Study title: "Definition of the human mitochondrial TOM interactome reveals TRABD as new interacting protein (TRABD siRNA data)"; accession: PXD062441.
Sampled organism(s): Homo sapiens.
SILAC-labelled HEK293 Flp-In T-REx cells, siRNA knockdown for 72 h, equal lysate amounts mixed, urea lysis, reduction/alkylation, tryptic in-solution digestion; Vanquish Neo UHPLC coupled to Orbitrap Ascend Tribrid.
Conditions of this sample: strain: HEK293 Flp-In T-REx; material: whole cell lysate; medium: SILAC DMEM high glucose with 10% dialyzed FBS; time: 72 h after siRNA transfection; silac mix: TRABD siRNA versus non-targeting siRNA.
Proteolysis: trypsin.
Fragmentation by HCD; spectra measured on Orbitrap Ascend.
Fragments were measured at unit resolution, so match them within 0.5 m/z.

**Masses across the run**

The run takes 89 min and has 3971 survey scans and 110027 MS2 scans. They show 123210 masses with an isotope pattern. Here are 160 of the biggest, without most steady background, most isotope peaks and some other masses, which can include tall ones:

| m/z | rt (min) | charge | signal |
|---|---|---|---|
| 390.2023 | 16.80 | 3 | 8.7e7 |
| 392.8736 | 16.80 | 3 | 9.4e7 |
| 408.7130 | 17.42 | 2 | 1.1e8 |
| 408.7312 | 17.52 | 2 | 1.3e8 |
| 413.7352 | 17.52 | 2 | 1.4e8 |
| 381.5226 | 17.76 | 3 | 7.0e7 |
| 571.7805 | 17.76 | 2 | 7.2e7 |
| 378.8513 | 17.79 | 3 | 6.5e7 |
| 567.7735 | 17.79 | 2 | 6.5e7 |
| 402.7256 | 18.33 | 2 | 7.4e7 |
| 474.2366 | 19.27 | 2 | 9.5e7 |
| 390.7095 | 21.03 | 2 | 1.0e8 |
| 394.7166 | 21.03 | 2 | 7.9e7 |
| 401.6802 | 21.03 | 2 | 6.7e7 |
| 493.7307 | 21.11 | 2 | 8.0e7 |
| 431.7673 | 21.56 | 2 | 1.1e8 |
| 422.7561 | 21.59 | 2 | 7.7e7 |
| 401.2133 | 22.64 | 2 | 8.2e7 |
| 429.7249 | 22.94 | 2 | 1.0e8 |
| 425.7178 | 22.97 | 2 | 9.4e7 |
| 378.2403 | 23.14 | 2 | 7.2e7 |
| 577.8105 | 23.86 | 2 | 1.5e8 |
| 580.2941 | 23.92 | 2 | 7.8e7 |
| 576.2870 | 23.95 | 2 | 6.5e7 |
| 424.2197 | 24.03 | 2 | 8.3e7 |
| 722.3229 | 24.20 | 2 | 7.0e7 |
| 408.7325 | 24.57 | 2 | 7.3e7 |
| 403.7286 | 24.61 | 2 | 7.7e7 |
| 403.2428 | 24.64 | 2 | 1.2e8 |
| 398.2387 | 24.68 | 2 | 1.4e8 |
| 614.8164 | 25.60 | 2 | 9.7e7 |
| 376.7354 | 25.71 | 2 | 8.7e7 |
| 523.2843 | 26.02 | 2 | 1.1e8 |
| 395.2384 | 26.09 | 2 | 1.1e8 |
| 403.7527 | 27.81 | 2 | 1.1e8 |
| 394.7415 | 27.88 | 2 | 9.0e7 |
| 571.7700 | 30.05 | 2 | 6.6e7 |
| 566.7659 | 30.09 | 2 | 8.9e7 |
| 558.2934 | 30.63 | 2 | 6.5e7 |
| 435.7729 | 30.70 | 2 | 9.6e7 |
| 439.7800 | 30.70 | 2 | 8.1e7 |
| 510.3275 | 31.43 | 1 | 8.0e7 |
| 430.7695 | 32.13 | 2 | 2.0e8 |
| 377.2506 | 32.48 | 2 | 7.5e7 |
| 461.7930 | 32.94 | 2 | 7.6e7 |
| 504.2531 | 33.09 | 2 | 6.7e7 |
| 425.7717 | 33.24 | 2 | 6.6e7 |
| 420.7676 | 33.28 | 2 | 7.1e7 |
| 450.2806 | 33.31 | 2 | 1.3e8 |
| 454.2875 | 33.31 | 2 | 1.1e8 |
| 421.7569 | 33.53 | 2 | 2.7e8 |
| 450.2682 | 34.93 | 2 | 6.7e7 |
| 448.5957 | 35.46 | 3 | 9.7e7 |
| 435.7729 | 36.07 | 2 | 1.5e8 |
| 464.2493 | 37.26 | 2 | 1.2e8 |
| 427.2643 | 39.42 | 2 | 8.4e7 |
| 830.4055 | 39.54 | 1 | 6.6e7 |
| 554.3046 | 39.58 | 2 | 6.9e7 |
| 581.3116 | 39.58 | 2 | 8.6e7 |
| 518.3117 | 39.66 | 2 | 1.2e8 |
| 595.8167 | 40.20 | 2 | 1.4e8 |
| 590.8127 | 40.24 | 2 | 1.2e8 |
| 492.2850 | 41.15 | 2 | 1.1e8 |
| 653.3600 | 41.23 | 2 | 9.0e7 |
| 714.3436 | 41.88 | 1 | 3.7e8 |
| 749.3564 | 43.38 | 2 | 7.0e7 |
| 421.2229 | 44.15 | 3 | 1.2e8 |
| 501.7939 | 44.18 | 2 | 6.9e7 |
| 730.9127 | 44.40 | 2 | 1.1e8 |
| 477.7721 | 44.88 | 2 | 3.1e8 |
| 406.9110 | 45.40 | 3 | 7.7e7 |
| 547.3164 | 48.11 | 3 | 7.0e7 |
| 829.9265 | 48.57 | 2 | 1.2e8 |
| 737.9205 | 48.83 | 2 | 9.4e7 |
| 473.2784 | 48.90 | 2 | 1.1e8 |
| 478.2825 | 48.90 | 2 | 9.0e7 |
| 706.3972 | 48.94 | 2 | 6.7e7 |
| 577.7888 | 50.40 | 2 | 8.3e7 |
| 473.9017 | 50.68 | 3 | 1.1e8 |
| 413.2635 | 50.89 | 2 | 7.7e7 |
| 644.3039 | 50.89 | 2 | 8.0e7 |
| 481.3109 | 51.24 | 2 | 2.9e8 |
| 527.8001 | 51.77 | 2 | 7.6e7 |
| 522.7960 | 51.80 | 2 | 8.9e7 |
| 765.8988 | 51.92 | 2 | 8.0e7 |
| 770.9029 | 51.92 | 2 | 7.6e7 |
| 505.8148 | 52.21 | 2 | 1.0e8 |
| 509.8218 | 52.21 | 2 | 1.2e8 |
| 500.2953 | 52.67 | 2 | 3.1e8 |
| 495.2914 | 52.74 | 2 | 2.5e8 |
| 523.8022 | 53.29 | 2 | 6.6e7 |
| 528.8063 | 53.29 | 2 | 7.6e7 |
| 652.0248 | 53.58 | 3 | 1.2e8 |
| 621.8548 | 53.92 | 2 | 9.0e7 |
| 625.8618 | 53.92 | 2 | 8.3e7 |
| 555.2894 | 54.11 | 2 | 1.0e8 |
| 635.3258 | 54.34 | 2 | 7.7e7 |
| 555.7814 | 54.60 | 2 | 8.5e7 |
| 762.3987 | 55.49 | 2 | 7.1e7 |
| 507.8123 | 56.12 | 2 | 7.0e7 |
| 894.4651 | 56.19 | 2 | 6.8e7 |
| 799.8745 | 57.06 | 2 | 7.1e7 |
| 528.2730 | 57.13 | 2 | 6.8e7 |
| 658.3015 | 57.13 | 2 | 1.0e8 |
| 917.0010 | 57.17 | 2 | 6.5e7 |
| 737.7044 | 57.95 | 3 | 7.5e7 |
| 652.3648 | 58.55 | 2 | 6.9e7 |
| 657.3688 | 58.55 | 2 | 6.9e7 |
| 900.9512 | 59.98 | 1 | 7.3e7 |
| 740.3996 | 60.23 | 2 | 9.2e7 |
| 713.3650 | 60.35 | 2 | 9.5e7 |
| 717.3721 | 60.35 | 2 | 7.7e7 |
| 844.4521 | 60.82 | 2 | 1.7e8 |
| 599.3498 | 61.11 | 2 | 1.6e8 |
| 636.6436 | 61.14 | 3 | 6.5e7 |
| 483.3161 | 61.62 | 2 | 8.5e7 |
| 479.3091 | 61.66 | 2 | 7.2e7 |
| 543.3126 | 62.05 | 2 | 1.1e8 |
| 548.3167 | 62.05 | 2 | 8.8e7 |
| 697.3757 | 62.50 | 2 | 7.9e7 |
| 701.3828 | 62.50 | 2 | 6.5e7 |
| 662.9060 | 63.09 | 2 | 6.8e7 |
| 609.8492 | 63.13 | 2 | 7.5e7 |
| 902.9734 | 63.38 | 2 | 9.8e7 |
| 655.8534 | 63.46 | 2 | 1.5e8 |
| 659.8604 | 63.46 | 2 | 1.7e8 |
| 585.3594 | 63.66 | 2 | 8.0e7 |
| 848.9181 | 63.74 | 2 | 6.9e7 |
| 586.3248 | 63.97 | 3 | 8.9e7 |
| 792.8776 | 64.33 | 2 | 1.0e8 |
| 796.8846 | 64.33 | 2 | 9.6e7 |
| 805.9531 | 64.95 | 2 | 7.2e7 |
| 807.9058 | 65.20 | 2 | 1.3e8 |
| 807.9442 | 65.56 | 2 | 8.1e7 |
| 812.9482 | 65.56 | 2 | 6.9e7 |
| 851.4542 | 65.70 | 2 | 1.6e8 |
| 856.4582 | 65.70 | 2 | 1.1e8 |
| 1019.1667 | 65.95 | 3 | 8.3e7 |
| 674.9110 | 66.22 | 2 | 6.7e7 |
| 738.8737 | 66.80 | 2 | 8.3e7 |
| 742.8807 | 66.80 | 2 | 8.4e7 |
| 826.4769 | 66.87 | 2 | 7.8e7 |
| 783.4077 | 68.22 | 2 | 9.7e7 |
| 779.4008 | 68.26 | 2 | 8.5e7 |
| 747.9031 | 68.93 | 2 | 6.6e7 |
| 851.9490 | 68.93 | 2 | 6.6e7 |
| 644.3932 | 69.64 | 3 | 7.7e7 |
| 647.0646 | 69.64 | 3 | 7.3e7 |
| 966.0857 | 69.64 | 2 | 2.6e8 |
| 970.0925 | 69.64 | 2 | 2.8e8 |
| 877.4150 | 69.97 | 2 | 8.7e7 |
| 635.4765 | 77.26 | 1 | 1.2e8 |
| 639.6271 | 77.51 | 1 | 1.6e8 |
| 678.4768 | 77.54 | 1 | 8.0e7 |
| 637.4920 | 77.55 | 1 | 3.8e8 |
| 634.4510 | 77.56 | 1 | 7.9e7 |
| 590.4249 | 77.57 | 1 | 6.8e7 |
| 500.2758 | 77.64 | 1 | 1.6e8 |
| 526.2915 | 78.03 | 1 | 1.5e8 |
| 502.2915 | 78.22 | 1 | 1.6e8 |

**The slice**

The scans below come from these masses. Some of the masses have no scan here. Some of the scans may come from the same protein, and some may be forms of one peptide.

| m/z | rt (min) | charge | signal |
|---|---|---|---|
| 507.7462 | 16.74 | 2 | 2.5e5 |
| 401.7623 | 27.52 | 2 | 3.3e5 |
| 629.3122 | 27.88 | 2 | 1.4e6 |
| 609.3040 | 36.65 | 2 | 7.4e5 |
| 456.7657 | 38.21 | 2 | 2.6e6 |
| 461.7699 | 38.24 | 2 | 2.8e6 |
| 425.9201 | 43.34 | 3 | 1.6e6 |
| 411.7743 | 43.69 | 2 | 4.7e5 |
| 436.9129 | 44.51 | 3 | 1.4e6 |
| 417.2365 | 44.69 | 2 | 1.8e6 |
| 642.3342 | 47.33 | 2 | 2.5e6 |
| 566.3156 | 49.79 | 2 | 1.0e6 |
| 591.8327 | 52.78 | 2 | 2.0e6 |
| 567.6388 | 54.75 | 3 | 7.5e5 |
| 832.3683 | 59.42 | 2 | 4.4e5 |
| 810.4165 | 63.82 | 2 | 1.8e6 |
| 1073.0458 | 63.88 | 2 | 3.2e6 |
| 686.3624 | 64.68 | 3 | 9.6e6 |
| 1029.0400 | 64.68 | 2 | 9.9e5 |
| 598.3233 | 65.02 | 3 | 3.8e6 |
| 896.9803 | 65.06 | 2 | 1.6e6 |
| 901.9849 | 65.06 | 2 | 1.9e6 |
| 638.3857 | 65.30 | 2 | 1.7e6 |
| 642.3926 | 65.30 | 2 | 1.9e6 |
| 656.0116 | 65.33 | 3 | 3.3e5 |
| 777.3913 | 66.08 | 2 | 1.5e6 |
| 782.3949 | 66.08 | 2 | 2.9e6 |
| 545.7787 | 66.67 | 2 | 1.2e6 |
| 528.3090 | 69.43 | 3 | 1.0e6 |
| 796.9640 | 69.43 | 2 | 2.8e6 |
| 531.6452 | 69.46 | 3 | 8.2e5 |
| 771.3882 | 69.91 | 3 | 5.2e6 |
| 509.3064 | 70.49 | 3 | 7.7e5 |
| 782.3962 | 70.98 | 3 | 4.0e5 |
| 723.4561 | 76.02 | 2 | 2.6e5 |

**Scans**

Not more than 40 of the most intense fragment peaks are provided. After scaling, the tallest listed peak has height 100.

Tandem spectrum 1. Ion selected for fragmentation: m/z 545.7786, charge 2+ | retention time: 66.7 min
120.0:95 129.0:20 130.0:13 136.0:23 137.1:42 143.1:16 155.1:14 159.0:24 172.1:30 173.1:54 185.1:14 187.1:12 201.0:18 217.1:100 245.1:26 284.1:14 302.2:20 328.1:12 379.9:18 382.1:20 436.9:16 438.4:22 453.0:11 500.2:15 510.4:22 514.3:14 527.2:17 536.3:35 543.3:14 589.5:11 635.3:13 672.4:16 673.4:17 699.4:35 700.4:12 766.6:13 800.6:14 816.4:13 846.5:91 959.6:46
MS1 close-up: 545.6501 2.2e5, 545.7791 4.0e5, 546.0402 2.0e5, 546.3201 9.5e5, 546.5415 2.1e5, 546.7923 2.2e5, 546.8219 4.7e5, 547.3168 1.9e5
Candidate: MLFYSFFK(+8) - 0.99
Source protein: U6 snRNA-associated Sm-like protein LSm2 (LSM2, Q9Y333)
Identified fragments: 120.0 Imm-F | 136.0 Imm-Y | 137.1 y(1)-H2O | 155.1 y(1) | 217.1 a(2) | 245.1 b(2) | 284.1 y(2)-H2O | 302.2 y(2) | 536.3 y(4) | 699.4 y(5) | 700.4 y(5) 13C | 846.5 y(6) | 959.6 y(7)

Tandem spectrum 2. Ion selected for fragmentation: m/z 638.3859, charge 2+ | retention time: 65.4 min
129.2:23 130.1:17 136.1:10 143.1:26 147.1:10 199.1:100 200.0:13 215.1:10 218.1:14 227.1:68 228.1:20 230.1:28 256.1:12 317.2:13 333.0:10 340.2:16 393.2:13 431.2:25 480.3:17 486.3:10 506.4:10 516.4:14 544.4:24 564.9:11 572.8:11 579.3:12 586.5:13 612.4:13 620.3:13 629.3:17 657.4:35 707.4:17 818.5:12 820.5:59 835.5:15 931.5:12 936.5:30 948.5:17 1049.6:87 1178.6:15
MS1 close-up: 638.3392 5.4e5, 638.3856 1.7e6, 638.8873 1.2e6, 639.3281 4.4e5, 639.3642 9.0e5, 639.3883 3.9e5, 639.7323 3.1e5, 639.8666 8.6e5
Candidate: LLTQYILNLGK - 0.99
Source protein: AP-3 complex subunit beta-1 (AP3B1, O00203)
Identified fragments: 129.2 y(1)-H2O | 136.1 Imm-Y | 147.1 y(1) | 199.1 a(2) | 227.1 b(2) | 317.2 y(3) | 431.2 y(4) | 516.4 y(9)-H2O^2 | 544.4 y(5) | 629.3 prec-H2O^2 | 657.4 y(6) | 820.5 y(7) | 931.5 y(8)-NH3 | 948.5 y(8) | 1049.6 y(9)

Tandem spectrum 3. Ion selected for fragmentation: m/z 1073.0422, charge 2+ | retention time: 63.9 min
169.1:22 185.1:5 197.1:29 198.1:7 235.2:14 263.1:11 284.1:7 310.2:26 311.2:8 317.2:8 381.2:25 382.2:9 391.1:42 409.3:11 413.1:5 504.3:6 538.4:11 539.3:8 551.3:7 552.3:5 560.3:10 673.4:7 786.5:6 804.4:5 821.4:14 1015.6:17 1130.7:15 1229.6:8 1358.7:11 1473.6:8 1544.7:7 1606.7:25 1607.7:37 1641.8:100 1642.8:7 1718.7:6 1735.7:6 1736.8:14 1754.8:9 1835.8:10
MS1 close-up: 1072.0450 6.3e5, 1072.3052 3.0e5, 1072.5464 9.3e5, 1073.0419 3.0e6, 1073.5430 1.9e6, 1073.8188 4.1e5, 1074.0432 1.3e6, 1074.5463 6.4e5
Candidate: YVQLPADEVDTQLLQDAAR - 0.99
Source protein: U6 snRNA-associated Sm-like protein LSm2 (LSM2, Q9Y333)
Identified fragments: 235.2 a(2) | 263.1 b(2) | 317.2 y(3) | 391.1 b(3) | 504.3 b(4) | 560.3 y(5) | 673.4 y(6) | 786.5 y(7) | 821.4 y(15)^2 | 1015.6 y(9) | 1130.7 y(10) | 1229.6 y(11) | 1358.7 y(12) | 1473.6 y(13) | 1544.7 y(14) | 1641.8 y(15) | 1642.8 y(15) 13C | 1754.8 y(16)

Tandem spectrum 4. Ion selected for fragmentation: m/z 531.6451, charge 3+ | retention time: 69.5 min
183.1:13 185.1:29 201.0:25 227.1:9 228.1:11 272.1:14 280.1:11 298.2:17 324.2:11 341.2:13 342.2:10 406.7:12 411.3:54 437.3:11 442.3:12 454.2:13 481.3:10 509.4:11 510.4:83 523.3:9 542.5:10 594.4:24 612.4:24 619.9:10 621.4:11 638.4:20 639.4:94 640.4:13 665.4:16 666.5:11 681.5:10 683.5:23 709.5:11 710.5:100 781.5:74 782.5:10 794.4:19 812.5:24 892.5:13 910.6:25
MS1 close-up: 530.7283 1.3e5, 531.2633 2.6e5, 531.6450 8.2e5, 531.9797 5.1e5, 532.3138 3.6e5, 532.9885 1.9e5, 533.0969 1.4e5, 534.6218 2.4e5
Candidate: QVLLSAAEAAEVILR(+10) - 0.99
Source protein: T-complex protein 1 subunit beta (CCT2, P78371)
Identified fragments: 185.1 y(1) | 228.1 b(2) | 298.2 y(2) | 324.2 b(3)-NH3 | 341.2 b(3) | 406.7 b(8)^2 | 411.3 y(3) | 437.3 b(4)-NH3 | 442.3 b(9)^2 | 454.2 b(4) | 510.4 y(4) | 523.3 b(5)-H2O | 542.5 b(11)^2 | 594.4 b(6)-H2O | 612.4 b(6) | 639.4 y(5) | 640.4 y(5) 13C | 665.4 b(7)-H2O | 683.5 b(7) or y(13)^2 | 710.5 y(6) | 781.5 y(7) | 782.5 y(7) 13C | 794.4 b(8)-H2O | 812.5 b(8) | 892.5 y(8)-H2O | 910.6 y(8)

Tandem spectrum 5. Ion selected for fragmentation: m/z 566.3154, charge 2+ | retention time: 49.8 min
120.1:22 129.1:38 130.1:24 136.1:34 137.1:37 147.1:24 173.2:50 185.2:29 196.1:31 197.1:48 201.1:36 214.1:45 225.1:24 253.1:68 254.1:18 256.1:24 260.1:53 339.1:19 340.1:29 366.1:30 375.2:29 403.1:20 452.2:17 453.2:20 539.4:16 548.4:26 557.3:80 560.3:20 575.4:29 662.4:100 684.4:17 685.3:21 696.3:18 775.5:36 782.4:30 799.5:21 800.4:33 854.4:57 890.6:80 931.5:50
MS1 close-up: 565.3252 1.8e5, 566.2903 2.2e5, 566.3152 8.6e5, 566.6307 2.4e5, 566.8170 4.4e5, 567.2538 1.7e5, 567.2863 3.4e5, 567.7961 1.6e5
Candidate: QIDLSTVDLK - 0.99
Source protein: Mesencephalic astrocyte-derived neurotrophic factor (MANF, P55145)
Identified fragments: 129.1 y(1)-H2O | 147.1 y(1) | 214.1 a(2) | 225.1 b(2)-NH3 | 260.1 y(2) | 339.1 b(3)-H2O | 340.1 b(3)-NH3 | 375.2 y(3) | 452.2 b(4)-H2O | 453.2 b(4)-NH3 | 539.4 b(5)-H2O | 575.4 y(5) | 662.4 y(6) | 775.5 y(7) | 854.4 b(8)-H2O | 890.6 y(8)

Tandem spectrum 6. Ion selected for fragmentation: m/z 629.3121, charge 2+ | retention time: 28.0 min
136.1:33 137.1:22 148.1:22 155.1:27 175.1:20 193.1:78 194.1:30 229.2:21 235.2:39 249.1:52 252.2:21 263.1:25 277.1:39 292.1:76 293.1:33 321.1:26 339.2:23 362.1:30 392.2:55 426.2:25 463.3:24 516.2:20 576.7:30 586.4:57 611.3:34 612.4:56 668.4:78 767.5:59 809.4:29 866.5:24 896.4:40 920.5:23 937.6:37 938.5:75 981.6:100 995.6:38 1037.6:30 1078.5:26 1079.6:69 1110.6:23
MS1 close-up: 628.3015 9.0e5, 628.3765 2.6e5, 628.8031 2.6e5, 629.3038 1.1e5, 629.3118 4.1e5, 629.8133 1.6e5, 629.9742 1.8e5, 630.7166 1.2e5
Candidate: FEDVVNQSSPK(+8) - 0.99
Source protein: Nucleolysin TIAR (TIAL1, Q01085)
Identified fragments: 155.1 y(1) | 249.1 a(2) | 252.2 y(2) | 277.1 b(2) | 339.2 y(3) | 392.2 b(3) | 426.2 y(4) | 463.3 a(4) | 668.4 y(6) | 767.5 y(7) | 866.5 y(8) | 981.6 y(9) | 1110.6 y(10)

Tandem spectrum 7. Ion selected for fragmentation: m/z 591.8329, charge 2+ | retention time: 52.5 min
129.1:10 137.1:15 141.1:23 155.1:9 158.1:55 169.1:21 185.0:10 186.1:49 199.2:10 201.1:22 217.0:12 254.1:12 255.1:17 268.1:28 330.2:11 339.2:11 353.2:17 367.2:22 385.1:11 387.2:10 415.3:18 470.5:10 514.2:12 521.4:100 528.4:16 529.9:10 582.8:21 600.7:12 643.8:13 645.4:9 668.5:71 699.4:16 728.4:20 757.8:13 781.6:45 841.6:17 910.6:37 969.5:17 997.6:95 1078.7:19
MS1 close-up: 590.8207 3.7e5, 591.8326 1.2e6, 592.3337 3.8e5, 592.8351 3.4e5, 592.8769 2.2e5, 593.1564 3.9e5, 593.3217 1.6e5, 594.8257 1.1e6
Candidate: NASELFPAVVK(+8) - 0.99
Source protein: AP-3 complex subunit beta-1 (AP3B1, O00203)
Identified fragments: 137.1 y(1)-H2O | 155.1 y(1) | 158.1 a(2) | 169.1 b(2)-NH3 | 186.1 b(2) | 254.1 y(2) | 255.1 b(3)-H2O | 353.2 y(3) | 385.1 b(4)-NH3 | 521.4 y(5) | 582.8 prec-H2O^2 | 645.4 b(6)-NH3 | 668.5 y(6) | 781.6 y(7) | 910.6 y(8) | 997.6 y(9)

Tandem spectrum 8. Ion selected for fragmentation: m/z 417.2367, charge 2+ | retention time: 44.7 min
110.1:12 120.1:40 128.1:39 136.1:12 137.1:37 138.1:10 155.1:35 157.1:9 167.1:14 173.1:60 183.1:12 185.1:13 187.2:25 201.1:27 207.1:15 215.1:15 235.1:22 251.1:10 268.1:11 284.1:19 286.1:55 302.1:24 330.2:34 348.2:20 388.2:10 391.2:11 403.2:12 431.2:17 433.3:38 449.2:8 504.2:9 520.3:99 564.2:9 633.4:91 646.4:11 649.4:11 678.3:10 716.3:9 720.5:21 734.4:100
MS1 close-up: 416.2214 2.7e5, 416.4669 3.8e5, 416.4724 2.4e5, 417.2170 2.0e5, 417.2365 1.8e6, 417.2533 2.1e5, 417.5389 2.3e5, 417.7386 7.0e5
Candidate: VTISFMK(+8) - 0.99
Source protein: Serine/threonine-protein phosphatase 5 (PPP5C, P53041)
Identified fragments: 120.1 Imm-F | 137.1 y(1)-H2O | 155.1 y(1) | 173.1 a(2) | 183.1 b(2)-H2O | 201.1 b(2) | 268.1 y(2)-H2O | 286.1 y(2) | 433.3 y(3) | 520.3 y(4) | 633.4 y(5) | 734.4 y(6)

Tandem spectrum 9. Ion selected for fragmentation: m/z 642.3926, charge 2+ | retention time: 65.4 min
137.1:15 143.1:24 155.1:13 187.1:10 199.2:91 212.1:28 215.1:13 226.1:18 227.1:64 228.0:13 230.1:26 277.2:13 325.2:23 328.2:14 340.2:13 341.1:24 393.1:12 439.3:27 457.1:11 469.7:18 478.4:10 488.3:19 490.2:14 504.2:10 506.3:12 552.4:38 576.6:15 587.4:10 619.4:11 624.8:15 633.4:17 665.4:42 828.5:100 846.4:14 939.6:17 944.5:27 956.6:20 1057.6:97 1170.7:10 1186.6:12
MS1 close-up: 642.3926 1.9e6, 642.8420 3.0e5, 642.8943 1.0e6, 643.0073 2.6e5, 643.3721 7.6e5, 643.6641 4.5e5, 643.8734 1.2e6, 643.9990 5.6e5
Against scan 2, this peptide measures about 8.01 Da heavier. Shared peaks include scan 2's b(2). Moved by the same mass: that scan's y(1) to 155.1, y(3) to 325.2, y(5) to 552.4, y(6) to 665.4, y(7) to 828.5.
Candidate: LLTQYILNLGK(+8) - 0.99
Source protein: AP-3 complex subunit beta-1 (AP3B1, O00203)
Identified fragments: 137.1 y(1)-H2O | 155.1 y(1) | 199.2 a(2) | 212.1 y(2) | 227.1 b(2) | 325.2 y(3) | 328.2 b(3) | 439.3 y(4) or b(4)-NH3 | 552.4 y(5) | 619.4 b(5) | 633.4 prec-H2O^2 | 665.4 y(6) | 828.5 y(7) | 939.6 y(8)-NH3 | 956.6 y(8) | 1057.6 y(9) | 1170.7 y(10)

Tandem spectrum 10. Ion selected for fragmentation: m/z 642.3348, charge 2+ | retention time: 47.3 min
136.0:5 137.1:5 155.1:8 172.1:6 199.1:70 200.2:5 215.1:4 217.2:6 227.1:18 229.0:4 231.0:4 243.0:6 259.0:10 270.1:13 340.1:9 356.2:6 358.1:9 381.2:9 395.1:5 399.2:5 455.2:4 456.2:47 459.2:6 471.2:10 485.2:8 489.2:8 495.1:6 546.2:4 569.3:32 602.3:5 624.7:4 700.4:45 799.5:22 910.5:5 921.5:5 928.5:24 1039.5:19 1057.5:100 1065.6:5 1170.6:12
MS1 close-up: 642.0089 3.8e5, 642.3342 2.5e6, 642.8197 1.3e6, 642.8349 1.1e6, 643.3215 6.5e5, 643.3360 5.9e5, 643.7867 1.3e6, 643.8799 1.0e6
Candidate: LIEEVMIGEDK(+8) - 0.99
Source protein: T-complex protein 1 subunit beta (CCT2, P78371)
Identified fragments: 137.1 y(1)-H2O | 155.1 y(1) | 199.1 a(2) | 227.1 b(2) | 270.1 y(2) | 356.2 b(3) | 381.2 y(3)-H2O | 399.2 y(3) | 456.2 y(4) | 485.2 b(4) | 569.3 y(5) | 700.4 y(6) | 799.5 y(7) | 910.5 y(8)-H2O | 928.5 y(8) | 1039.5 y(9)-H2O | 1057.5 y(9) | 1170.6 y(10)

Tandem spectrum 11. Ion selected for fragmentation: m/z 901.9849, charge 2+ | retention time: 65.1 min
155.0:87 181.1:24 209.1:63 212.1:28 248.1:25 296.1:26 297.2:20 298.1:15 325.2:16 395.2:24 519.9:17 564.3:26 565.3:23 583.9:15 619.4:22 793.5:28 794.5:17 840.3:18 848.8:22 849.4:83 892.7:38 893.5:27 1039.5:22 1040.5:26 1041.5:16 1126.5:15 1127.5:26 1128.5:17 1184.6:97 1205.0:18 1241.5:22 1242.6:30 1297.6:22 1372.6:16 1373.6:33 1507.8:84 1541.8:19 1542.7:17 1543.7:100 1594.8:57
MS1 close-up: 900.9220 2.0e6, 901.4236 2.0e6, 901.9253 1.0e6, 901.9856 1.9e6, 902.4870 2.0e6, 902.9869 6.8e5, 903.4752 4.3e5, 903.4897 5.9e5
Candidate: HASPILPITEFSDIPR(+10) - 0.80
Source protein: Lamina-associated polypeptide 2, isoforms beta/gamma (TMPO, P42167), if the peptide is right
Identified fragments: 181.1 a(2) | 209.1 b(2) | 296.1 b(3) | 395.2 y(3) | 583.9 y(10)-H2O^2 | 619.4 b(6) | 892.7 prec-H2O^2 | 1184.6 y(10) | 1297.6 y(11) | 1507.8 y(13) | 1594.8 y(14)

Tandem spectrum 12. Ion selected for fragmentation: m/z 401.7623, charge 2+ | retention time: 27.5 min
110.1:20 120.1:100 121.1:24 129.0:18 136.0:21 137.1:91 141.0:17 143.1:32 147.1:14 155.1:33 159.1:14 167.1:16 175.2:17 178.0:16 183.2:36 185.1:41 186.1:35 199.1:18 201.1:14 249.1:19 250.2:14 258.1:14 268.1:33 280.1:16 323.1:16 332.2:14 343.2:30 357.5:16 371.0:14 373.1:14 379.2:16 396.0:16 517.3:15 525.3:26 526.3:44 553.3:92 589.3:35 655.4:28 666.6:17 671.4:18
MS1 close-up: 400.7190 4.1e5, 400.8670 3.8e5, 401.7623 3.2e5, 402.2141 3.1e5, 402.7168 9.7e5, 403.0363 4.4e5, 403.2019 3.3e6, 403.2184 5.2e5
Candidate: K(+8)LPIGMK(+8) - 0.85
Source protein: AP-3 complex subunit beta-1 (AP3B1, O00203)
Identified fragments: 137.1 y(1)-H2O | 155.1 y(1) | 268.1 y(2)-H2O | 343.2 y(3) | 517.3 b(5) | 553.3 y(5) | 666.6 y(6)

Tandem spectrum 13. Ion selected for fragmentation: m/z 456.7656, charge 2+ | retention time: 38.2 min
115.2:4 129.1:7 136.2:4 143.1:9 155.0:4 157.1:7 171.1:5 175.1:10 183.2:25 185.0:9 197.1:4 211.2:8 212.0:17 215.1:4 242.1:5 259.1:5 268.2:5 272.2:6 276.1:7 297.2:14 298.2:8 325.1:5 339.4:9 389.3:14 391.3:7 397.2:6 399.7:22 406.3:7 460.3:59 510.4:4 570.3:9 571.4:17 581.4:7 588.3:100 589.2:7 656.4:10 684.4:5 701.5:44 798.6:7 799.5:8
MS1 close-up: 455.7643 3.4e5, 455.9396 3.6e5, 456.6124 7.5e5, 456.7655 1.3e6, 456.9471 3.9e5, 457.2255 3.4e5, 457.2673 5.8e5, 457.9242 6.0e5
Candidate: GGPLQALTR - 0.99
Source protein: Lamina-associated polypeptide 2, isoforms beta/gamma (TMPO, P42167)
Identified fragments: 115.2 b(2) | 157.1 y(1)-H2O | 175.1 y(1) | 212.0 b(3) | 259.1 y(2)-NH3 | 276.1 y(2) | 297.2 a(4) | 325.1 b(4) | 389.3 y(3) | 399.7 y(7)^2 | 460.3 y(4) | 570.3 y(5)-H2O | 571.4 y(5)-NH3 | 588.3 y(5) | 589.2 y(5) 13C | 684.4 y(6)-NH3 | 701.5 y(6) | 798.6 y(7)

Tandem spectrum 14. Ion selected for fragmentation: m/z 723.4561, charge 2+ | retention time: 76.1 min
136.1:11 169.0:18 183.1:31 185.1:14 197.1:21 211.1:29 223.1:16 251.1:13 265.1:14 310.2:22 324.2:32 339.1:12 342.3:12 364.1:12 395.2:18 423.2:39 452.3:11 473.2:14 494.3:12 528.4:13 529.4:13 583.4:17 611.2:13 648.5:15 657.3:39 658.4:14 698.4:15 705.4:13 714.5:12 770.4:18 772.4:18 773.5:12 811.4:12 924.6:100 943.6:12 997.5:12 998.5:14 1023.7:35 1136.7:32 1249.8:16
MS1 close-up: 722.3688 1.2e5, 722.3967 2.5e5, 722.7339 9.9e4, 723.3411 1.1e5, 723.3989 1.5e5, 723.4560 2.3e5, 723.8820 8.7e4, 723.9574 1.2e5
Candidate: VPIIVPIMMLAIK(+8) - 0.99
Source protein: AP-3 complex subunit beta-1 (AP3B1, O00203) (or a close relative)
Identified fragments: 169.0 a(2) | 197.1 b(2) | 310.2 b(3) | 339.1 y(3) | 423.2 b(4) | 452.3 y(4) | 583.4 y(5) | 924.6 y(8) | 1023.7 y(9) | 1136.7 y(10) | 1249.8 y(11)

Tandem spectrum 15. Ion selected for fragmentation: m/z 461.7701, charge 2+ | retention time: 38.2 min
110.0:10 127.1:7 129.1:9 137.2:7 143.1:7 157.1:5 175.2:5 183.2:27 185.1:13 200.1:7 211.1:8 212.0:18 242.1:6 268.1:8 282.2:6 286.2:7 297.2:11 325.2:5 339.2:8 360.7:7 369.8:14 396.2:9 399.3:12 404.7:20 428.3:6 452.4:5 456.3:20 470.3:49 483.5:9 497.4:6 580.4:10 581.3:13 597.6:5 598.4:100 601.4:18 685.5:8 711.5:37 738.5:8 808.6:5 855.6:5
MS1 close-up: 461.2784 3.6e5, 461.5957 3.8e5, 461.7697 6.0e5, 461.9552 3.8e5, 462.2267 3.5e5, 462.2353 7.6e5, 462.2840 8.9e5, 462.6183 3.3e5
Relative to scan 13, the neutral mass is about 10.01 Da heavier. Recurring here: scan 13's b(3) and b(4). Shifted by that mass: that scan's y(1) to 185.1, y(2) to 286.2, y(3) to 399.3, y(4) to 470.3, y(5) to 598.4.
Candidate: GGPLQALTR(+10) - 0.99
Source protein: Lamina-associated polypeptide 2, isoforms beta/gamma (TMPO, P42167)
Identified fragments: 185.1 y(1) | 212.0 b(3) | 268.1 y(2)-H2O | 286.2 y(2) | 297.2 a(4) | 325.2 b(4) | 399.3 y(3) | 404.7 y(7)^2 | 452.4 y(4)-H2O | 470.3 y(4) | 580.4 y(5)-H2O | 581.3 y(5)-NH3 | 598.4 y(5) | 711.5 y(6) | 738.5 b(8) | 808.6 y(7)

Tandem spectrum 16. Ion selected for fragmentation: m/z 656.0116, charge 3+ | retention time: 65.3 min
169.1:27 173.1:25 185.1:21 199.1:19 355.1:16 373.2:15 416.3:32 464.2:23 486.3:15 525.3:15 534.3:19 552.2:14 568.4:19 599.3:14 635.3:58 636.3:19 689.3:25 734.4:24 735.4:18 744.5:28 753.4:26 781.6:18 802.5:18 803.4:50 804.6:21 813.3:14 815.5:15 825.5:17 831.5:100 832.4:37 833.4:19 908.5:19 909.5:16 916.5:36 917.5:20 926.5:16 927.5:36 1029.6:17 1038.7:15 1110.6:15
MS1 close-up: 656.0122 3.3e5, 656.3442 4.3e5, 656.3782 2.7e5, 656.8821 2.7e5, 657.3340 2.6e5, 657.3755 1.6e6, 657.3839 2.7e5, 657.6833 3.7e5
Candidate: DR(+10)DVTFSPATIENELIK(+8) - 0.65
Source protein: Mesencephalic astrocyte-derived neurotrophic factor (MANF, P55145), if the peptide is right
Identified fragments: 199.1 b(3)^2 | 373.2 b(6)^2 | 416.3 b(7)^2 | 568.4 y(10)^2 | 744.5 b(6) | 753.4 y(6) | 803.4 a(7) | 813.3 b(7)-H2O | 831.5 b(7) | 832.4 b(7) 13C | 1038.7 y(9)

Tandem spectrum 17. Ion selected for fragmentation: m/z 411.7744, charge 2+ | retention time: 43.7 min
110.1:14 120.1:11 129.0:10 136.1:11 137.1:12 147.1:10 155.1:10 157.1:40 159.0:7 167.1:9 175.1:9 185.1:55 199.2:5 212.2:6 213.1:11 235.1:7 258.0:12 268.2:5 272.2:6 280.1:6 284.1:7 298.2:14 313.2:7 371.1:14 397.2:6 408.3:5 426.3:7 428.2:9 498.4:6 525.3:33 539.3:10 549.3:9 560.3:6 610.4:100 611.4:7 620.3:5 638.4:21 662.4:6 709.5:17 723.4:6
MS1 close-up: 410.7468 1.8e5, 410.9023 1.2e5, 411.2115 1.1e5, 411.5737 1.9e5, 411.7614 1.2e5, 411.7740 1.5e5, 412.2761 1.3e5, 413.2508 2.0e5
Candidate: LVALQLR(+10) - 0.99
Source protein: Proteasome assembly chaperone 2 (PSMG2, Q969U7)
Identified fragments: 167.1 y(1)-H2O | 185.1 y(1) | 213.1 b(2) | 280.1 y(2)-H2O | 284.1 b(3) | 298.2 y(2) | 397.2 b(4) | 408.3 y(3)-H2O | 426.3 y(3) | 525.3 b(5) | 539.3 y(4) | 610.4 y(5) | 611.4 y(5) 13C | 620.3 b(6)-H2O | 638.4 b(6) | 709.5 y(6)

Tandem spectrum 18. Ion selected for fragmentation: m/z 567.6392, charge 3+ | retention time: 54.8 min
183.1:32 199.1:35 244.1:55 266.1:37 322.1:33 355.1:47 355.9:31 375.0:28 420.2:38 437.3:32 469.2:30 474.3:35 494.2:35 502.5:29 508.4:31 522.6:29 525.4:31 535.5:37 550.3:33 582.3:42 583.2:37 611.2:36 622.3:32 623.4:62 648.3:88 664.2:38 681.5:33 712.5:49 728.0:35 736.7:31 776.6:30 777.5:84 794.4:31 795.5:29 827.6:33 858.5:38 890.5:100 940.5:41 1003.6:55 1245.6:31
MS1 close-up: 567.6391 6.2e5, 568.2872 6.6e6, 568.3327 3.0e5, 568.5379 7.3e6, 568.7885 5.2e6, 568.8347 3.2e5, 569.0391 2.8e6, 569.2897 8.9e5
Candidate: IDQVNQLLELDHQK(+8) - 0.99
Source protein: COP9 signalosome complex subunit 2 (COPS2, P61201)
Identified fragments: 420.2 y(3) | 502.5 y(8)^2 | 535.5 y(4) | 623.4 y(10)^2 | 648.3 y(5) | 736.7 y(12)^2 | 777.5 y(6) | 794.4 y(13)^2 | 890.5 y(7) | 1003.6 y(8) | 1245.6 y(10)

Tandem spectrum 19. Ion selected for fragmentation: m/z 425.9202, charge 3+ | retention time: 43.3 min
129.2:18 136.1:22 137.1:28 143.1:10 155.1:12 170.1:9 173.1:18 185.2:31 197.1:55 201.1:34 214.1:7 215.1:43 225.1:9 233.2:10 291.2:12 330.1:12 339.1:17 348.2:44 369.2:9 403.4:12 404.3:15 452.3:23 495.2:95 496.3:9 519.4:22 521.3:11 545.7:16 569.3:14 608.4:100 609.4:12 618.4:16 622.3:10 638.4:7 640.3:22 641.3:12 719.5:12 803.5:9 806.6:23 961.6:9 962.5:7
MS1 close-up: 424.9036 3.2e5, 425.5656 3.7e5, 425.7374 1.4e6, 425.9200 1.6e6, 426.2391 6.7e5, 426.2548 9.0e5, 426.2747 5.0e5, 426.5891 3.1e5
Against scan 5, the neutral mass is about 144.12 Da heavier. Moved by the same mass: scan 5's y(1) to 291.2 (y(2) here), y(2) to 404.3 (y(3) here), y(3) to 519.4 (y(4) here), y(5) to 719.5 (y(6) here), y(6) to 806.6 (y(7) here).
Candidate: QIDLSTVDLK(+8)K(+8) - 0.99
Source protein: Mesencephalic astrocyte-derived neurotrophic factor (MANF, P55145)
Identified fragments: 137.1 y(1)-H2O | 155.1 y(1) | 214.1 a(2) | 225.1 b(2)-NH3 | 291.2 y(2) | 330.1 b(6)^2 | 339.1 b(3)-H2O | 404.3 y(3) | 519.4 y(4) | 618.4 y(5) | 640.3 b(6)-H2O | 641.3 b(6)-H2O 13C | 719.5 y(6) | 806.6 y(7)

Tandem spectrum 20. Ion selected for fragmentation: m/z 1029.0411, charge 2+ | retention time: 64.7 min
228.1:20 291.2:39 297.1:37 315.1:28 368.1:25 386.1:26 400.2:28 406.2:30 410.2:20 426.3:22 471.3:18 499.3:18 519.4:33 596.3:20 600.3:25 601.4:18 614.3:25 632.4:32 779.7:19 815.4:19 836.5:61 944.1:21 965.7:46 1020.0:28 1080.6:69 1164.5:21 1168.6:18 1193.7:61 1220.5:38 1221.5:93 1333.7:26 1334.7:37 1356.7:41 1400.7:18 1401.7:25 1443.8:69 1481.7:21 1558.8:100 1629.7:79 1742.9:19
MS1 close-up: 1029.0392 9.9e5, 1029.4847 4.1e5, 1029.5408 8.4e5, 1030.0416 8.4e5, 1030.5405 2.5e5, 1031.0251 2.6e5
Candidate: LGGSLADSYLDEGFLLDK(+8)K(+8) - 0.99
Source protein: T-complex protein 1 subunit beta (CCT2, P78371)
Identified fragments: 228.1 b(3) | 291.2 y(2) | 297.1 b(4)-H2O | 315.1 b(4) | 400.2 a(5) | 406.2 y(3) | 410.2 b(5)-H2O | 471.3 a(6) | 499.3 b(6) | 519.4 y(4) | 596.3 b(7)-H2O | 614.3 b(7) | 632.4 y(5) | 779.7 y(6) or y(13)^2 | 815.4 y(14)^2 | 836.5 y(7) | 944.1 y(17)^2 | 965.7 y(8) | 1020.0 prec-H2O^2 | 1080.6 y(9) | 1193.7 y(10) | 1221.5 b(12) | 1356.7 y(11) | 1443.8 y(12) | 1558.8 y(13) | 1629.7 y(14) | 1742.9 y(15)

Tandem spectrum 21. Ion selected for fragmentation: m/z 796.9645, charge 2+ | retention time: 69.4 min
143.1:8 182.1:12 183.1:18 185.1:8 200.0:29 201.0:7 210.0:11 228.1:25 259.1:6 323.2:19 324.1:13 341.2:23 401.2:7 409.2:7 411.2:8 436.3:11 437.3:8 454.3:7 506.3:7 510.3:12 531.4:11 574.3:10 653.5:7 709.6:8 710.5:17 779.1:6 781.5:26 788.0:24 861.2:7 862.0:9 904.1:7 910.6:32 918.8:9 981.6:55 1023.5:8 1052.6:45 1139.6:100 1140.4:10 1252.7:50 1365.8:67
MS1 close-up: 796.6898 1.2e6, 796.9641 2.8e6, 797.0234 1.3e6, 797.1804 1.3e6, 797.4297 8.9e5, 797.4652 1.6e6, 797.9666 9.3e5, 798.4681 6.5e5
Same neutral mass as scan 4, at another charge and at about the same time. Shared peaks include that scan's b(3), b(4), y(1), y(3), y(4), y(6), y(7) and y(8).
Candidate: QVLLSAAEAAEVILR(+10) - 0.99
Source protein: T-complex protein 1 subunit beta (CCT2, P78371)
Identified fragments: 185.1 y(1) | 200.0 a(2) | 210.0 b(2)-H2O | 228.1 b(2) | 323.2 b(3)-H2O | 341.2 b(3) | 411.2 y(3) | 436.3 b(4)-H2O | 454.3 b(4) | 510.3 y(4) | 710.5 y(6) | 781.5 y(7) | 788.0 prec-H2O^2 | 910.6 y(8) | 981.6 y(9) | 1052.6 y(10) | 1139.6 y(11) | 1252.7 y(12) | 1365.8 y(13)

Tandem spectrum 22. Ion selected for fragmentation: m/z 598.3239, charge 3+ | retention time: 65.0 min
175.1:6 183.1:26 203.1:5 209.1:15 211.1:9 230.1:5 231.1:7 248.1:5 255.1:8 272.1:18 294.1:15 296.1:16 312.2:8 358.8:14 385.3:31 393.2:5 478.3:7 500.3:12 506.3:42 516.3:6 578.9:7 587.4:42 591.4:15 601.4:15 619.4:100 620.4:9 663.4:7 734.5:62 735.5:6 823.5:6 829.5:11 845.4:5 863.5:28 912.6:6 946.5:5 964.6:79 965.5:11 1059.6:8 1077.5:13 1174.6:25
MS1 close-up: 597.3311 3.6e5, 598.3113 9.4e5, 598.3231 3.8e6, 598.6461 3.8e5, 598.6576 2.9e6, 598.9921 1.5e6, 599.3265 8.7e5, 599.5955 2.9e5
Candidate: HASPILPITEFSDIPR - 0.99
Source protein: Lamina-associated polypeptide 2, isoforms beta/gamma (TMPO, P42167)
Identified fragments: 175.1 y(1) | 209.1 b(2) | 255.1 y(2)-NH3 | 272.1 y(2) | 294.1 y(5)^2 | 296.1 b(3) | 358.8 b(7)^2 | 385.3 y(3) | 393.2 b(4) | 478.3 a(5) | 500.3 y(4) | 506.3 b(5) | 578.9 y(10)-H2O^2 | 587.4 y(5) | 591.4 a(6) | 601.4 b(6)-H2O | 619.4 b(6) | 620.4 b(6) 13C | 734.5 y(6) | 735.5 y(6) 13C | 829.5 b(8) | 845.4 y(7)-H2O | 863.5 y(7) | 912.6 b(9)-H2O | 946.5 y(8)-H2O | 964.6 y(8) | 965.5 y(8) 13C | 1059.6 b(10) | 1077.5 y(9) | 1174.6 y(10)

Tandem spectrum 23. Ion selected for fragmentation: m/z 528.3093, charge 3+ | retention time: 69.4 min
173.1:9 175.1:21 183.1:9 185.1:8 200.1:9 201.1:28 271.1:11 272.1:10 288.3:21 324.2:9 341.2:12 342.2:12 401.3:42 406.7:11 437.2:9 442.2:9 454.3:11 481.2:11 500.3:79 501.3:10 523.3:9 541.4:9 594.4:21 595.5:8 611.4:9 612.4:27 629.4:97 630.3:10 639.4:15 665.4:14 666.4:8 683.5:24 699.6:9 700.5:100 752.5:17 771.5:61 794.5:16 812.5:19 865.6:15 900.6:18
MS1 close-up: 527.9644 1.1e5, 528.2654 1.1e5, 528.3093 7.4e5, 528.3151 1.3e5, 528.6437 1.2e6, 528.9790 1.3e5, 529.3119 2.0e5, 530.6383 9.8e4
Against scan 4, this peptide measures about 10.01 Da lighter. Recurring here: that scan's b(3), b(4), b(6), b(8) and b(8)^2. Shifted by that mass: scan 4's y(1) to 175.1, y(2) to 288.3, y(3) to 401.3, y(4) to 500.3, y(5) to 629.4.
Candidate: QVLLSAAEAAEVILR - 0.99
Source protein: T-complex protein 1 subunit beta (CCT2, P78371)
Identified fragments: 175.1 y(1) | 200.1 a(2) | 288.3 y(2) | 324.2 b(3)-NH3 | 341.2 b(3) | 401.3 y(3) | 406.7 b(8)^2 | 454.3 b(4) | 500.3 y(4) | 501.3 y(4) 13C | 523.3 b(5)-H2O | 541.4 b(5) | 594.4 b(6)-H2O | 595.5 b(6)-H2O 13C | 611.4 y(5)-H2O | 612.4 b(6) | 629.4 y(5) | 630.3 y(5) 13C | 639.4 b(13)-H2O^2 | 665.4 b(7)-H2O | 683.5 b(7) | 700.5 y(6) | 771.5 y(7) | 794.5 b(8)-H2O | 812.5 b(8) | 900.6 y(8)

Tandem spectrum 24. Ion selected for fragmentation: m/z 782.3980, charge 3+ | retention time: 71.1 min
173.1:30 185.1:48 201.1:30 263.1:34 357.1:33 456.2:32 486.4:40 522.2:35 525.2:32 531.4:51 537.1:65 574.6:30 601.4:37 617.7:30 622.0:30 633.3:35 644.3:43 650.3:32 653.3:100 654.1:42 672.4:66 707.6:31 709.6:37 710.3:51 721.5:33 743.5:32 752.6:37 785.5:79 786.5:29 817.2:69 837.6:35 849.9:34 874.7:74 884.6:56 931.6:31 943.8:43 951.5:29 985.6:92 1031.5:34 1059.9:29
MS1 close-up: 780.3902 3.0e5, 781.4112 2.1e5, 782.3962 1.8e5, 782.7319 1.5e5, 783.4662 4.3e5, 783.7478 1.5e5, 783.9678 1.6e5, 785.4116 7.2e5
Candidate: (cam)-VQDDEVGDGTTSVTVLAAELLR - 0.35
Source protein: T-complex protein 1 subunit beta (CCT2, P78371), if the peptide is right
Identified fragments: 601.4 y(5) | 644.3 b(5) | 672.4 y(6) | 743.5 b(6) | 785.5 y(7) | 786.5 y(7) 13C | 837.6 b(16)^2 | 884.6 y(8) | 985.6 y(9)

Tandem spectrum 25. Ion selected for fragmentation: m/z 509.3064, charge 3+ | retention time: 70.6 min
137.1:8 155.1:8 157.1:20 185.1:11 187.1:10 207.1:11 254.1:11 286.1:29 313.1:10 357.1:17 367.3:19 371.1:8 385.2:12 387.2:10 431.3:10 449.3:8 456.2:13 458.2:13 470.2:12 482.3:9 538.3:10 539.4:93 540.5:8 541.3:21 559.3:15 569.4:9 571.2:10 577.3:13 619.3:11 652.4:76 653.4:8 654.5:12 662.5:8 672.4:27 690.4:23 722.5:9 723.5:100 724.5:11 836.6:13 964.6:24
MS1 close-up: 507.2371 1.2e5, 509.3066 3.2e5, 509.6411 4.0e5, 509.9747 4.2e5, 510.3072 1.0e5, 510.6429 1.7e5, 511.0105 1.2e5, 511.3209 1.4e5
Candidate: LTSFIGAIAIGDLVK(+8) - 0.99
Source protein: T-complex protein 1 subunit beta (CCT2, P78371)
Identified fragments: 137.1 y(1)-H2O | 155.1 y(1) | 187.1 a(2) | 254.1 y(2) | 367.3 y(3) | 431.3 b(4)-H2O | 449.3 b(4) | 482.3 y(4) | 539.4 y(5) | 540.5 y(5) 13C | 619.3 b(6) | 652.4 y(6) | 653.4 y(6) 13C | 672.4 b(7)-H2O | 690.4 b(7) | 723.5 y(7) | 724.5 y(7) 13C | 836.6 y(8) | 964.6 y(10)

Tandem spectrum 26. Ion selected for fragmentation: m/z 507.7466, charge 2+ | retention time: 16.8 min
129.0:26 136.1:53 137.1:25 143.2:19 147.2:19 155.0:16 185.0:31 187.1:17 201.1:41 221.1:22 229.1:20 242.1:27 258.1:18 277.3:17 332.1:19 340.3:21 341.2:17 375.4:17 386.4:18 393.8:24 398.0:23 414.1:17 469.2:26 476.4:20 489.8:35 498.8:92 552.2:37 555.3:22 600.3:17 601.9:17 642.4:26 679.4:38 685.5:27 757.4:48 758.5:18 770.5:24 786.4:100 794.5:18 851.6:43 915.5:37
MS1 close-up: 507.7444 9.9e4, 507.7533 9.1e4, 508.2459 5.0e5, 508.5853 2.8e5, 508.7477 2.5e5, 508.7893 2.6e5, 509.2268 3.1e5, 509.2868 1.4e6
Candidate: VETSEHFR(+10) - 0.99
Source protein: Lamina-associated polypeptide 2, isoforms beta/gamma (TMPO, P42167)
Identified fragments: 185.0 y(1) | 201.1 a(2) | 229.1 b(2) | 332.1 y(2) | 393.8 y(6)^2 | 469.2 y(3) | 498.8 prec-H2O^2 | 786.4 y(6) | 915.5 y(7)

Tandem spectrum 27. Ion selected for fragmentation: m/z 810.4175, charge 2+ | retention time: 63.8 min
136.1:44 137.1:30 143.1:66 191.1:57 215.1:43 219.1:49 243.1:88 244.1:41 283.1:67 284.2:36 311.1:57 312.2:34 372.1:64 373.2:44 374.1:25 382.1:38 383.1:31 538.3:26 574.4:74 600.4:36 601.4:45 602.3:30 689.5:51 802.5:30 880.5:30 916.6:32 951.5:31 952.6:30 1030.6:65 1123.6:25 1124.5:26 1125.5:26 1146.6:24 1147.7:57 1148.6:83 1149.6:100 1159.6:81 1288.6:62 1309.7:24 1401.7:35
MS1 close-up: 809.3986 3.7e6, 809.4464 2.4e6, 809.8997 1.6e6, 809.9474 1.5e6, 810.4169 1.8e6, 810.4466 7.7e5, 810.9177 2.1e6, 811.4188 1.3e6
Candidate: AFLEENNLDYIIR(+10) - 0.99
Source protein: Serine/threonine-protein phosphatase 5 (PPP5C, P53041)
Identified fragments: 136.1 Imm-Y | 191.1 a(2) | 219.1 b(2) | 574.4 y(4) | 689.5 y(5) | 802.5 y(6) | 916.6 y(7) | 1030.6 y(8) | 1159.6 y(9) | 1288.6 y(10) | 1401.7 y(11)

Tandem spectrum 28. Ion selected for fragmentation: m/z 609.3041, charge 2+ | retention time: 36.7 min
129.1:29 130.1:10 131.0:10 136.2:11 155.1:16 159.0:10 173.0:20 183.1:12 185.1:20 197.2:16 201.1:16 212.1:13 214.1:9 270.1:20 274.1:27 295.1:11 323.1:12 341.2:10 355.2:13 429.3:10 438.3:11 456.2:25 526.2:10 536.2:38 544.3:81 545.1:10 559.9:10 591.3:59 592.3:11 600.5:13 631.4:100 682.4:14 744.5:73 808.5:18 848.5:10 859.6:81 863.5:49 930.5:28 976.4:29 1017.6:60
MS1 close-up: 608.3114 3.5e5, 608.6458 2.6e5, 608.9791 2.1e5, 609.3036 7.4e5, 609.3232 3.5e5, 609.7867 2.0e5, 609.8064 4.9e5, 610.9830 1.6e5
Candidate: EASADLSPYVR(+10) - 0.99
Source protein: AP-3 complex subunit beta-1 (AP3B1, O00203)
Identified fragments: 136.2 Imm-Y | 173.0 a(2) | 183.1 b(2)-H2O | 185.1 y(1) | 201.1 b(2) | 270.1 b(3)-H2O | 341.2 b(4)-H2O | 429.3 y(3)-H2O | 456.2 b(5)-H2O | 526.2 y(4)-H2O | 544.3 y(4) | 545.1 y(4) 13C | 600.5 prec-H2O^2 | 631.4 y(5) | 744.5 y(6) | 859.6 y(7) | 930.5 y(8) | 1017.6 y(9)

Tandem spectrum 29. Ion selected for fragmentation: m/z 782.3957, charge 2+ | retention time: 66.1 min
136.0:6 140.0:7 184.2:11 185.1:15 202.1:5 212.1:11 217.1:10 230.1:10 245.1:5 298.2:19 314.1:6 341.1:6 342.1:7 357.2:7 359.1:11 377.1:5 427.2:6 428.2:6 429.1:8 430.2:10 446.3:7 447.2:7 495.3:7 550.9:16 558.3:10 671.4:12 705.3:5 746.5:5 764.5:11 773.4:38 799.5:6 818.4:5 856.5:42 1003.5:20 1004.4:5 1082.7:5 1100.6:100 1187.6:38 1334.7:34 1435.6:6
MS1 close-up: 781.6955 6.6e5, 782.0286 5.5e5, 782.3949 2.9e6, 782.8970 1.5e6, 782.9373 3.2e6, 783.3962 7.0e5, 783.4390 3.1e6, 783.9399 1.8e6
Candidate: QTFSPFGQIMEIR(+10) - 0.99
Source protein: Nucleolysin TIAR (TIAL1, Q01085) (or a close relative)
Identified fragments: 185.1 y(1) | 202.1 a(2) | 212.1 b(2)-H2O | 230.1 b(2) | 298.2 y(2) | 359.1 b(3)-H2O | 377.1 b(3) | 427.2 y(3) | 446.3 b(4)-H2O | 447.2 b(4)-NH3 | 550.9 y(9)^2 | 558.3 y(4) | 671.4 y(5) | 773.4 prec-H2O^2 | 799.5 y(6) | 856.5 y(7) | 1003.5 y(8) | 1004.4 y(8) 13C | 1100.6 y(9) | 1187.6 y(10) | 1334.7 y(11) | 1435.6 y(12)

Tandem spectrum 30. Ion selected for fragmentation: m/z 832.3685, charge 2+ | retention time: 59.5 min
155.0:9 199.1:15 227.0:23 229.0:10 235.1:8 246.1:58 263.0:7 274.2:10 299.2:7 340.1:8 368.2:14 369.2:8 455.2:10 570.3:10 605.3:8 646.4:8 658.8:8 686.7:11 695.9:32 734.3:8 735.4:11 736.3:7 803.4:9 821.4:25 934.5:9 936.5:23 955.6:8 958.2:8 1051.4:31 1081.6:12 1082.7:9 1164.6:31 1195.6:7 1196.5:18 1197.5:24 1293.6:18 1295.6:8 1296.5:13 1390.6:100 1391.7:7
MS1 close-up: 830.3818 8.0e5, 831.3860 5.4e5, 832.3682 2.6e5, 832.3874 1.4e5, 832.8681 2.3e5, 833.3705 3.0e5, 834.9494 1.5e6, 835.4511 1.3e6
Candidate: C(cam)IPEIDDSEFC(cam)IR(+10) - 0.99
Source protein: Proteasome assembly chaperone 2 (PSMG2, Q969U7)
Identified fragments: 246.1 a(2) | 274.2 b(2) | 605.3 y(4) | 695.9 y(11)^2 | 734.3 y(5) | 803.4 y(6)-H2O | 821.4 y(6) | 936.5 y(7) | 1051.4 y(8) | 1164.6 y(9) | 1293.6 y(10) | 1390.6 y(11) | 1391.7 y(11) 13C

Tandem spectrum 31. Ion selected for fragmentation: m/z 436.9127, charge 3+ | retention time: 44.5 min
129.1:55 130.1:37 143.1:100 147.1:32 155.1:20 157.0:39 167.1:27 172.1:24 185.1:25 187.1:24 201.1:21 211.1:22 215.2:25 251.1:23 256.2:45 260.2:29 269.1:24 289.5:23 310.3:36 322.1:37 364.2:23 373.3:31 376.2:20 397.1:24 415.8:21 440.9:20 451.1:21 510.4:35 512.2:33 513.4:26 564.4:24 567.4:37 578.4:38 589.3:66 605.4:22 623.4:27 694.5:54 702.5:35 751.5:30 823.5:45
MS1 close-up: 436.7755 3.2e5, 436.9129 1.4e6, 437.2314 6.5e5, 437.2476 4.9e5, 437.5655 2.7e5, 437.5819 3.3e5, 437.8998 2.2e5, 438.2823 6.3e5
Candidate: (cam)-GSGNLEAIHIIK - 0.25 / GSGNLEAIH(cam)IIK - 0.10
Source protein: T-complex protein 1 subunit beta (CCT2, P78371), if the peptide is right
Identified fragments (first sequence): 129.1 y(1)-H2O | 147.1 y(1) | 187.1 b(4)^2 or y(3)^2 | 260.2 y(2) | 373.3 y(3) | 510.4 y(4) | 605.4 y(5)-H2O | 623.4 y(5) | 694.5 y(6) | 823.5 y(7)

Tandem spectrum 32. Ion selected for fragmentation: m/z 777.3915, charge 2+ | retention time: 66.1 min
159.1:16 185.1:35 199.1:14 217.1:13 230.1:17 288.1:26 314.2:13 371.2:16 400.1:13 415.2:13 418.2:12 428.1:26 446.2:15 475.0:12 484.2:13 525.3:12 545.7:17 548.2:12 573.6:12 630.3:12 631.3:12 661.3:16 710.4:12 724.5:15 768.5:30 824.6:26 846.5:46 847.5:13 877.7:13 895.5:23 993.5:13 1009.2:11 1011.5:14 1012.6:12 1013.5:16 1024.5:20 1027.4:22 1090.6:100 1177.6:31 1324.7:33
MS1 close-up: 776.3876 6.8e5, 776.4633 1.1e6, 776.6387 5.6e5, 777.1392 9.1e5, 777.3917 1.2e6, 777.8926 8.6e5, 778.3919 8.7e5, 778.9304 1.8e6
Compared with scan 29, this peptide measures about 10.01 Da lighter. Recurring here: scan 29's b(2). Moved by the same mass: scan 29's y(2) to 288.1, y(4) to 548.2, y(5) to 661.3, y(7) to 846.5, y(8) to 993.5.
Candidate: QTFSPFGQIMEIR - 0.99
Source protein: Nucleolysin TIAR (TIAL1, Q01085) (or a close relative)
Identified fragments: 230.1 b(2) | 288.1 y(2) | 446.2 b(4)-H2O | 545.7 y(9)^2 | 548.2 y(4) | 661.3 y(5) | 768.5 prec-H2O^2 | 846.5 y(7) | 847.5 y(7) 13C | 993.5 y(8) | 1090.6 y(9) | 1177.6 y(10) | 1324.7 y(11)

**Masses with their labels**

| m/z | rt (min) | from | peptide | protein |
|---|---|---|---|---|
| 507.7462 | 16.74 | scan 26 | VETSEHFR(+10) | TMPO |
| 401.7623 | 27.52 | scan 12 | K(+8)LPIGMK(+8) | AP3B1 |
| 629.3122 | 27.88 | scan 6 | FEDVVNQSSPK(+8) | TIAL1 |
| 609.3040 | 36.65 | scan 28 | EASADLSPYVR(+10) | AP3B1 |
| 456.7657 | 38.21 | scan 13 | GGPLQALTR | TMPO |
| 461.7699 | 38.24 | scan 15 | GGPLQALTR(+10) | TMPO |
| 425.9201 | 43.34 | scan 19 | QIDLSTVDLK(+8)K(+8) | MANF |
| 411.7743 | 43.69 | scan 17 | LVALQLR(+10) | PSMG2 |
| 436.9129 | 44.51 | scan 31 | (cam)-GSGNLEAIHIIK (only a guess) | CCT2, if the peptide is right |
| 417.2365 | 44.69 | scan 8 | VTISFMK(+8) | PPP5C |
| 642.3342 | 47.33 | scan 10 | LIEEVMIGEDK(+8) | CCT2 |
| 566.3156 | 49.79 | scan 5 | QIDLSTVDLK | MANF |
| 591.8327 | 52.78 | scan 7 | NASELFPAVVK(+8) | AP3B1 |
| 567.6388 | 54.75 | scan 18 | IDQVNQLLELDHQK(+8) | COPS2 |
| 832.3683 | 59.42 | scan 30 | C(cam)IPEIDDSEFC(cam)IR(+10) | PSMG2 |
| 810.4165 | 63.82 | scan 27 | AFLEENNLDYIIR(+10) | PPP5C |
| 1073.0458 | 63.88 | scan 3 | YVQLPADEVDTQLLQDAAR | LSM2 |
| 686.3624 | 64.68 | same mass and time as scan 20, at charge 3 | LGGSLADSYLDEGFLLDK(+8)K(+8) | CCT2 |
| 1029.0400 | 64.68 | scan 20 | LGGSLADSYLDEGFLLDK(+8)K(+8) | CCT2 |
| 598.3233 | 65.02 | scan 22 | HASPILPITEFSDIPR | TMPO |
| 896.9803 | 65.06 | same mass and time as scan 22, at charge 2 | HASPILPITEFSDIPR | TMPO |
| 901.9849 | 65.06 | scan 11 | HASPILPITEFSDIPR(+10) (uncertain) | TMPO, if the peptide is right |
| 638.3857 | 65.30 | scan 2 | LLTQYILNLGK | AP3B1 |
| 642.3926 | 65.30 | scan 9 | LLTQYILNLGK(+8) | AP3B1 |
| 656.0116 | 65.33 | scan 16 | DR(+10)DVTFSPATIENELIK(+8) (uncertain) | MANF, if the peptide is right |
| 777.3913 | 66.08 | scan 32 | QTFSPFGQIMEIR | TIAL1 (or a close relative) |
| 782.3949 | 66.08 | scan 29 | QTFSPFGQIMEIR(+10) | TIAL1 (or a close relative) |
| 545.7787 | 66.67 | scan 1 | MLFYSFFK(+8) | LSM2 |
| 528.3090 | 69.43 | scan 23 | QVLLSAAEAAEVILR | CCT2 |
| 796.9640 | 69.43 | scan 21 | QVLLSAAEAAEVILR(+10) | CCT2 |
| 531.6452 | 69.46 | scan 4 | QVLLSAAEAAEVILR(+10) | CCT2 |
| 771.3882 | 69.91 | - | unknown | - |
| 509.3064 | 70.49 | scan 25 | LTSFIGAIAIGDLVK(+8) | CCT2 |
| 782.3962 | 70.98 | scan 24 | (cam)-VQDDEVGDGTTSVTVLAAELLR (only a guess) | CCT2, if the peptide is right |
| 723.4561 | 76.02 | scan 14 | VPIIVPIMMLAIK(+8) | AP3B1 (or a close relative) |

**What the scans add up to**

- Scans 1 and 3: 2 peptides of U6 snRNA-associated Sm-like protein LSm2 (LSM2, Q9Y333). These scans cover residues 1-8 and 69-87 of its 95 residues.
- Scans 2, 7, 9, 12, 14 and 28: 5 peptides of AP-3 complex subunit beta-1 (AP3B1, O00203). These scans cover residues 75-85, 144-167, 553-563 and 923-929 of its 1094 residues. 1 of the peptides could also come from a close relative.
- Scans 4, 10, 20, 21, 23 and 25: 4 peptides of T-complex protein 1 subunit beta (CCT2, P78371). These scans cover residues 26-40, 205-223, 348-358 and 502-516 of its 535 residues. Scans 24 and 31 may belong here too.
- Scans 5 and 19: 2 peptides of Mesencephalic astrocyte-derived neurotrophic factor (MANF, P55145). These scans cover residues 124-134 of its 182 residues. Scan 16 may belong here too.
- Scans 6, 29 and 32: 2 peptides of Nucleolysin TIAR (TIAL1, Q01085). These scans cover residues 193-203 and 223-235 of its 375 residues. 1 of the peptides could also come from a close relative.
- Scans 8 and 27: 2 peptides of Serine/threonine-protein phosphatase 5 (PPP5C, P53041). These scans cover residues 186-192 and 413-425 of its 499 residues.
- Scans 13, 15, 22 and 26: 3 peptides of Lamina-associated polypeptide 2, isoforms beta/gamma (TMPO, P42167). These scans cover residues 240-248, 262-269 and 304-319 of its 454 residues. Scan 11 may belong here too.
- Scans 17 and 30: 2 peptides of Proteasome assembly chaperone 2 (PSMG2, Q969U7). These scans cover residues 85-91 and 168-180 of its 264 residues.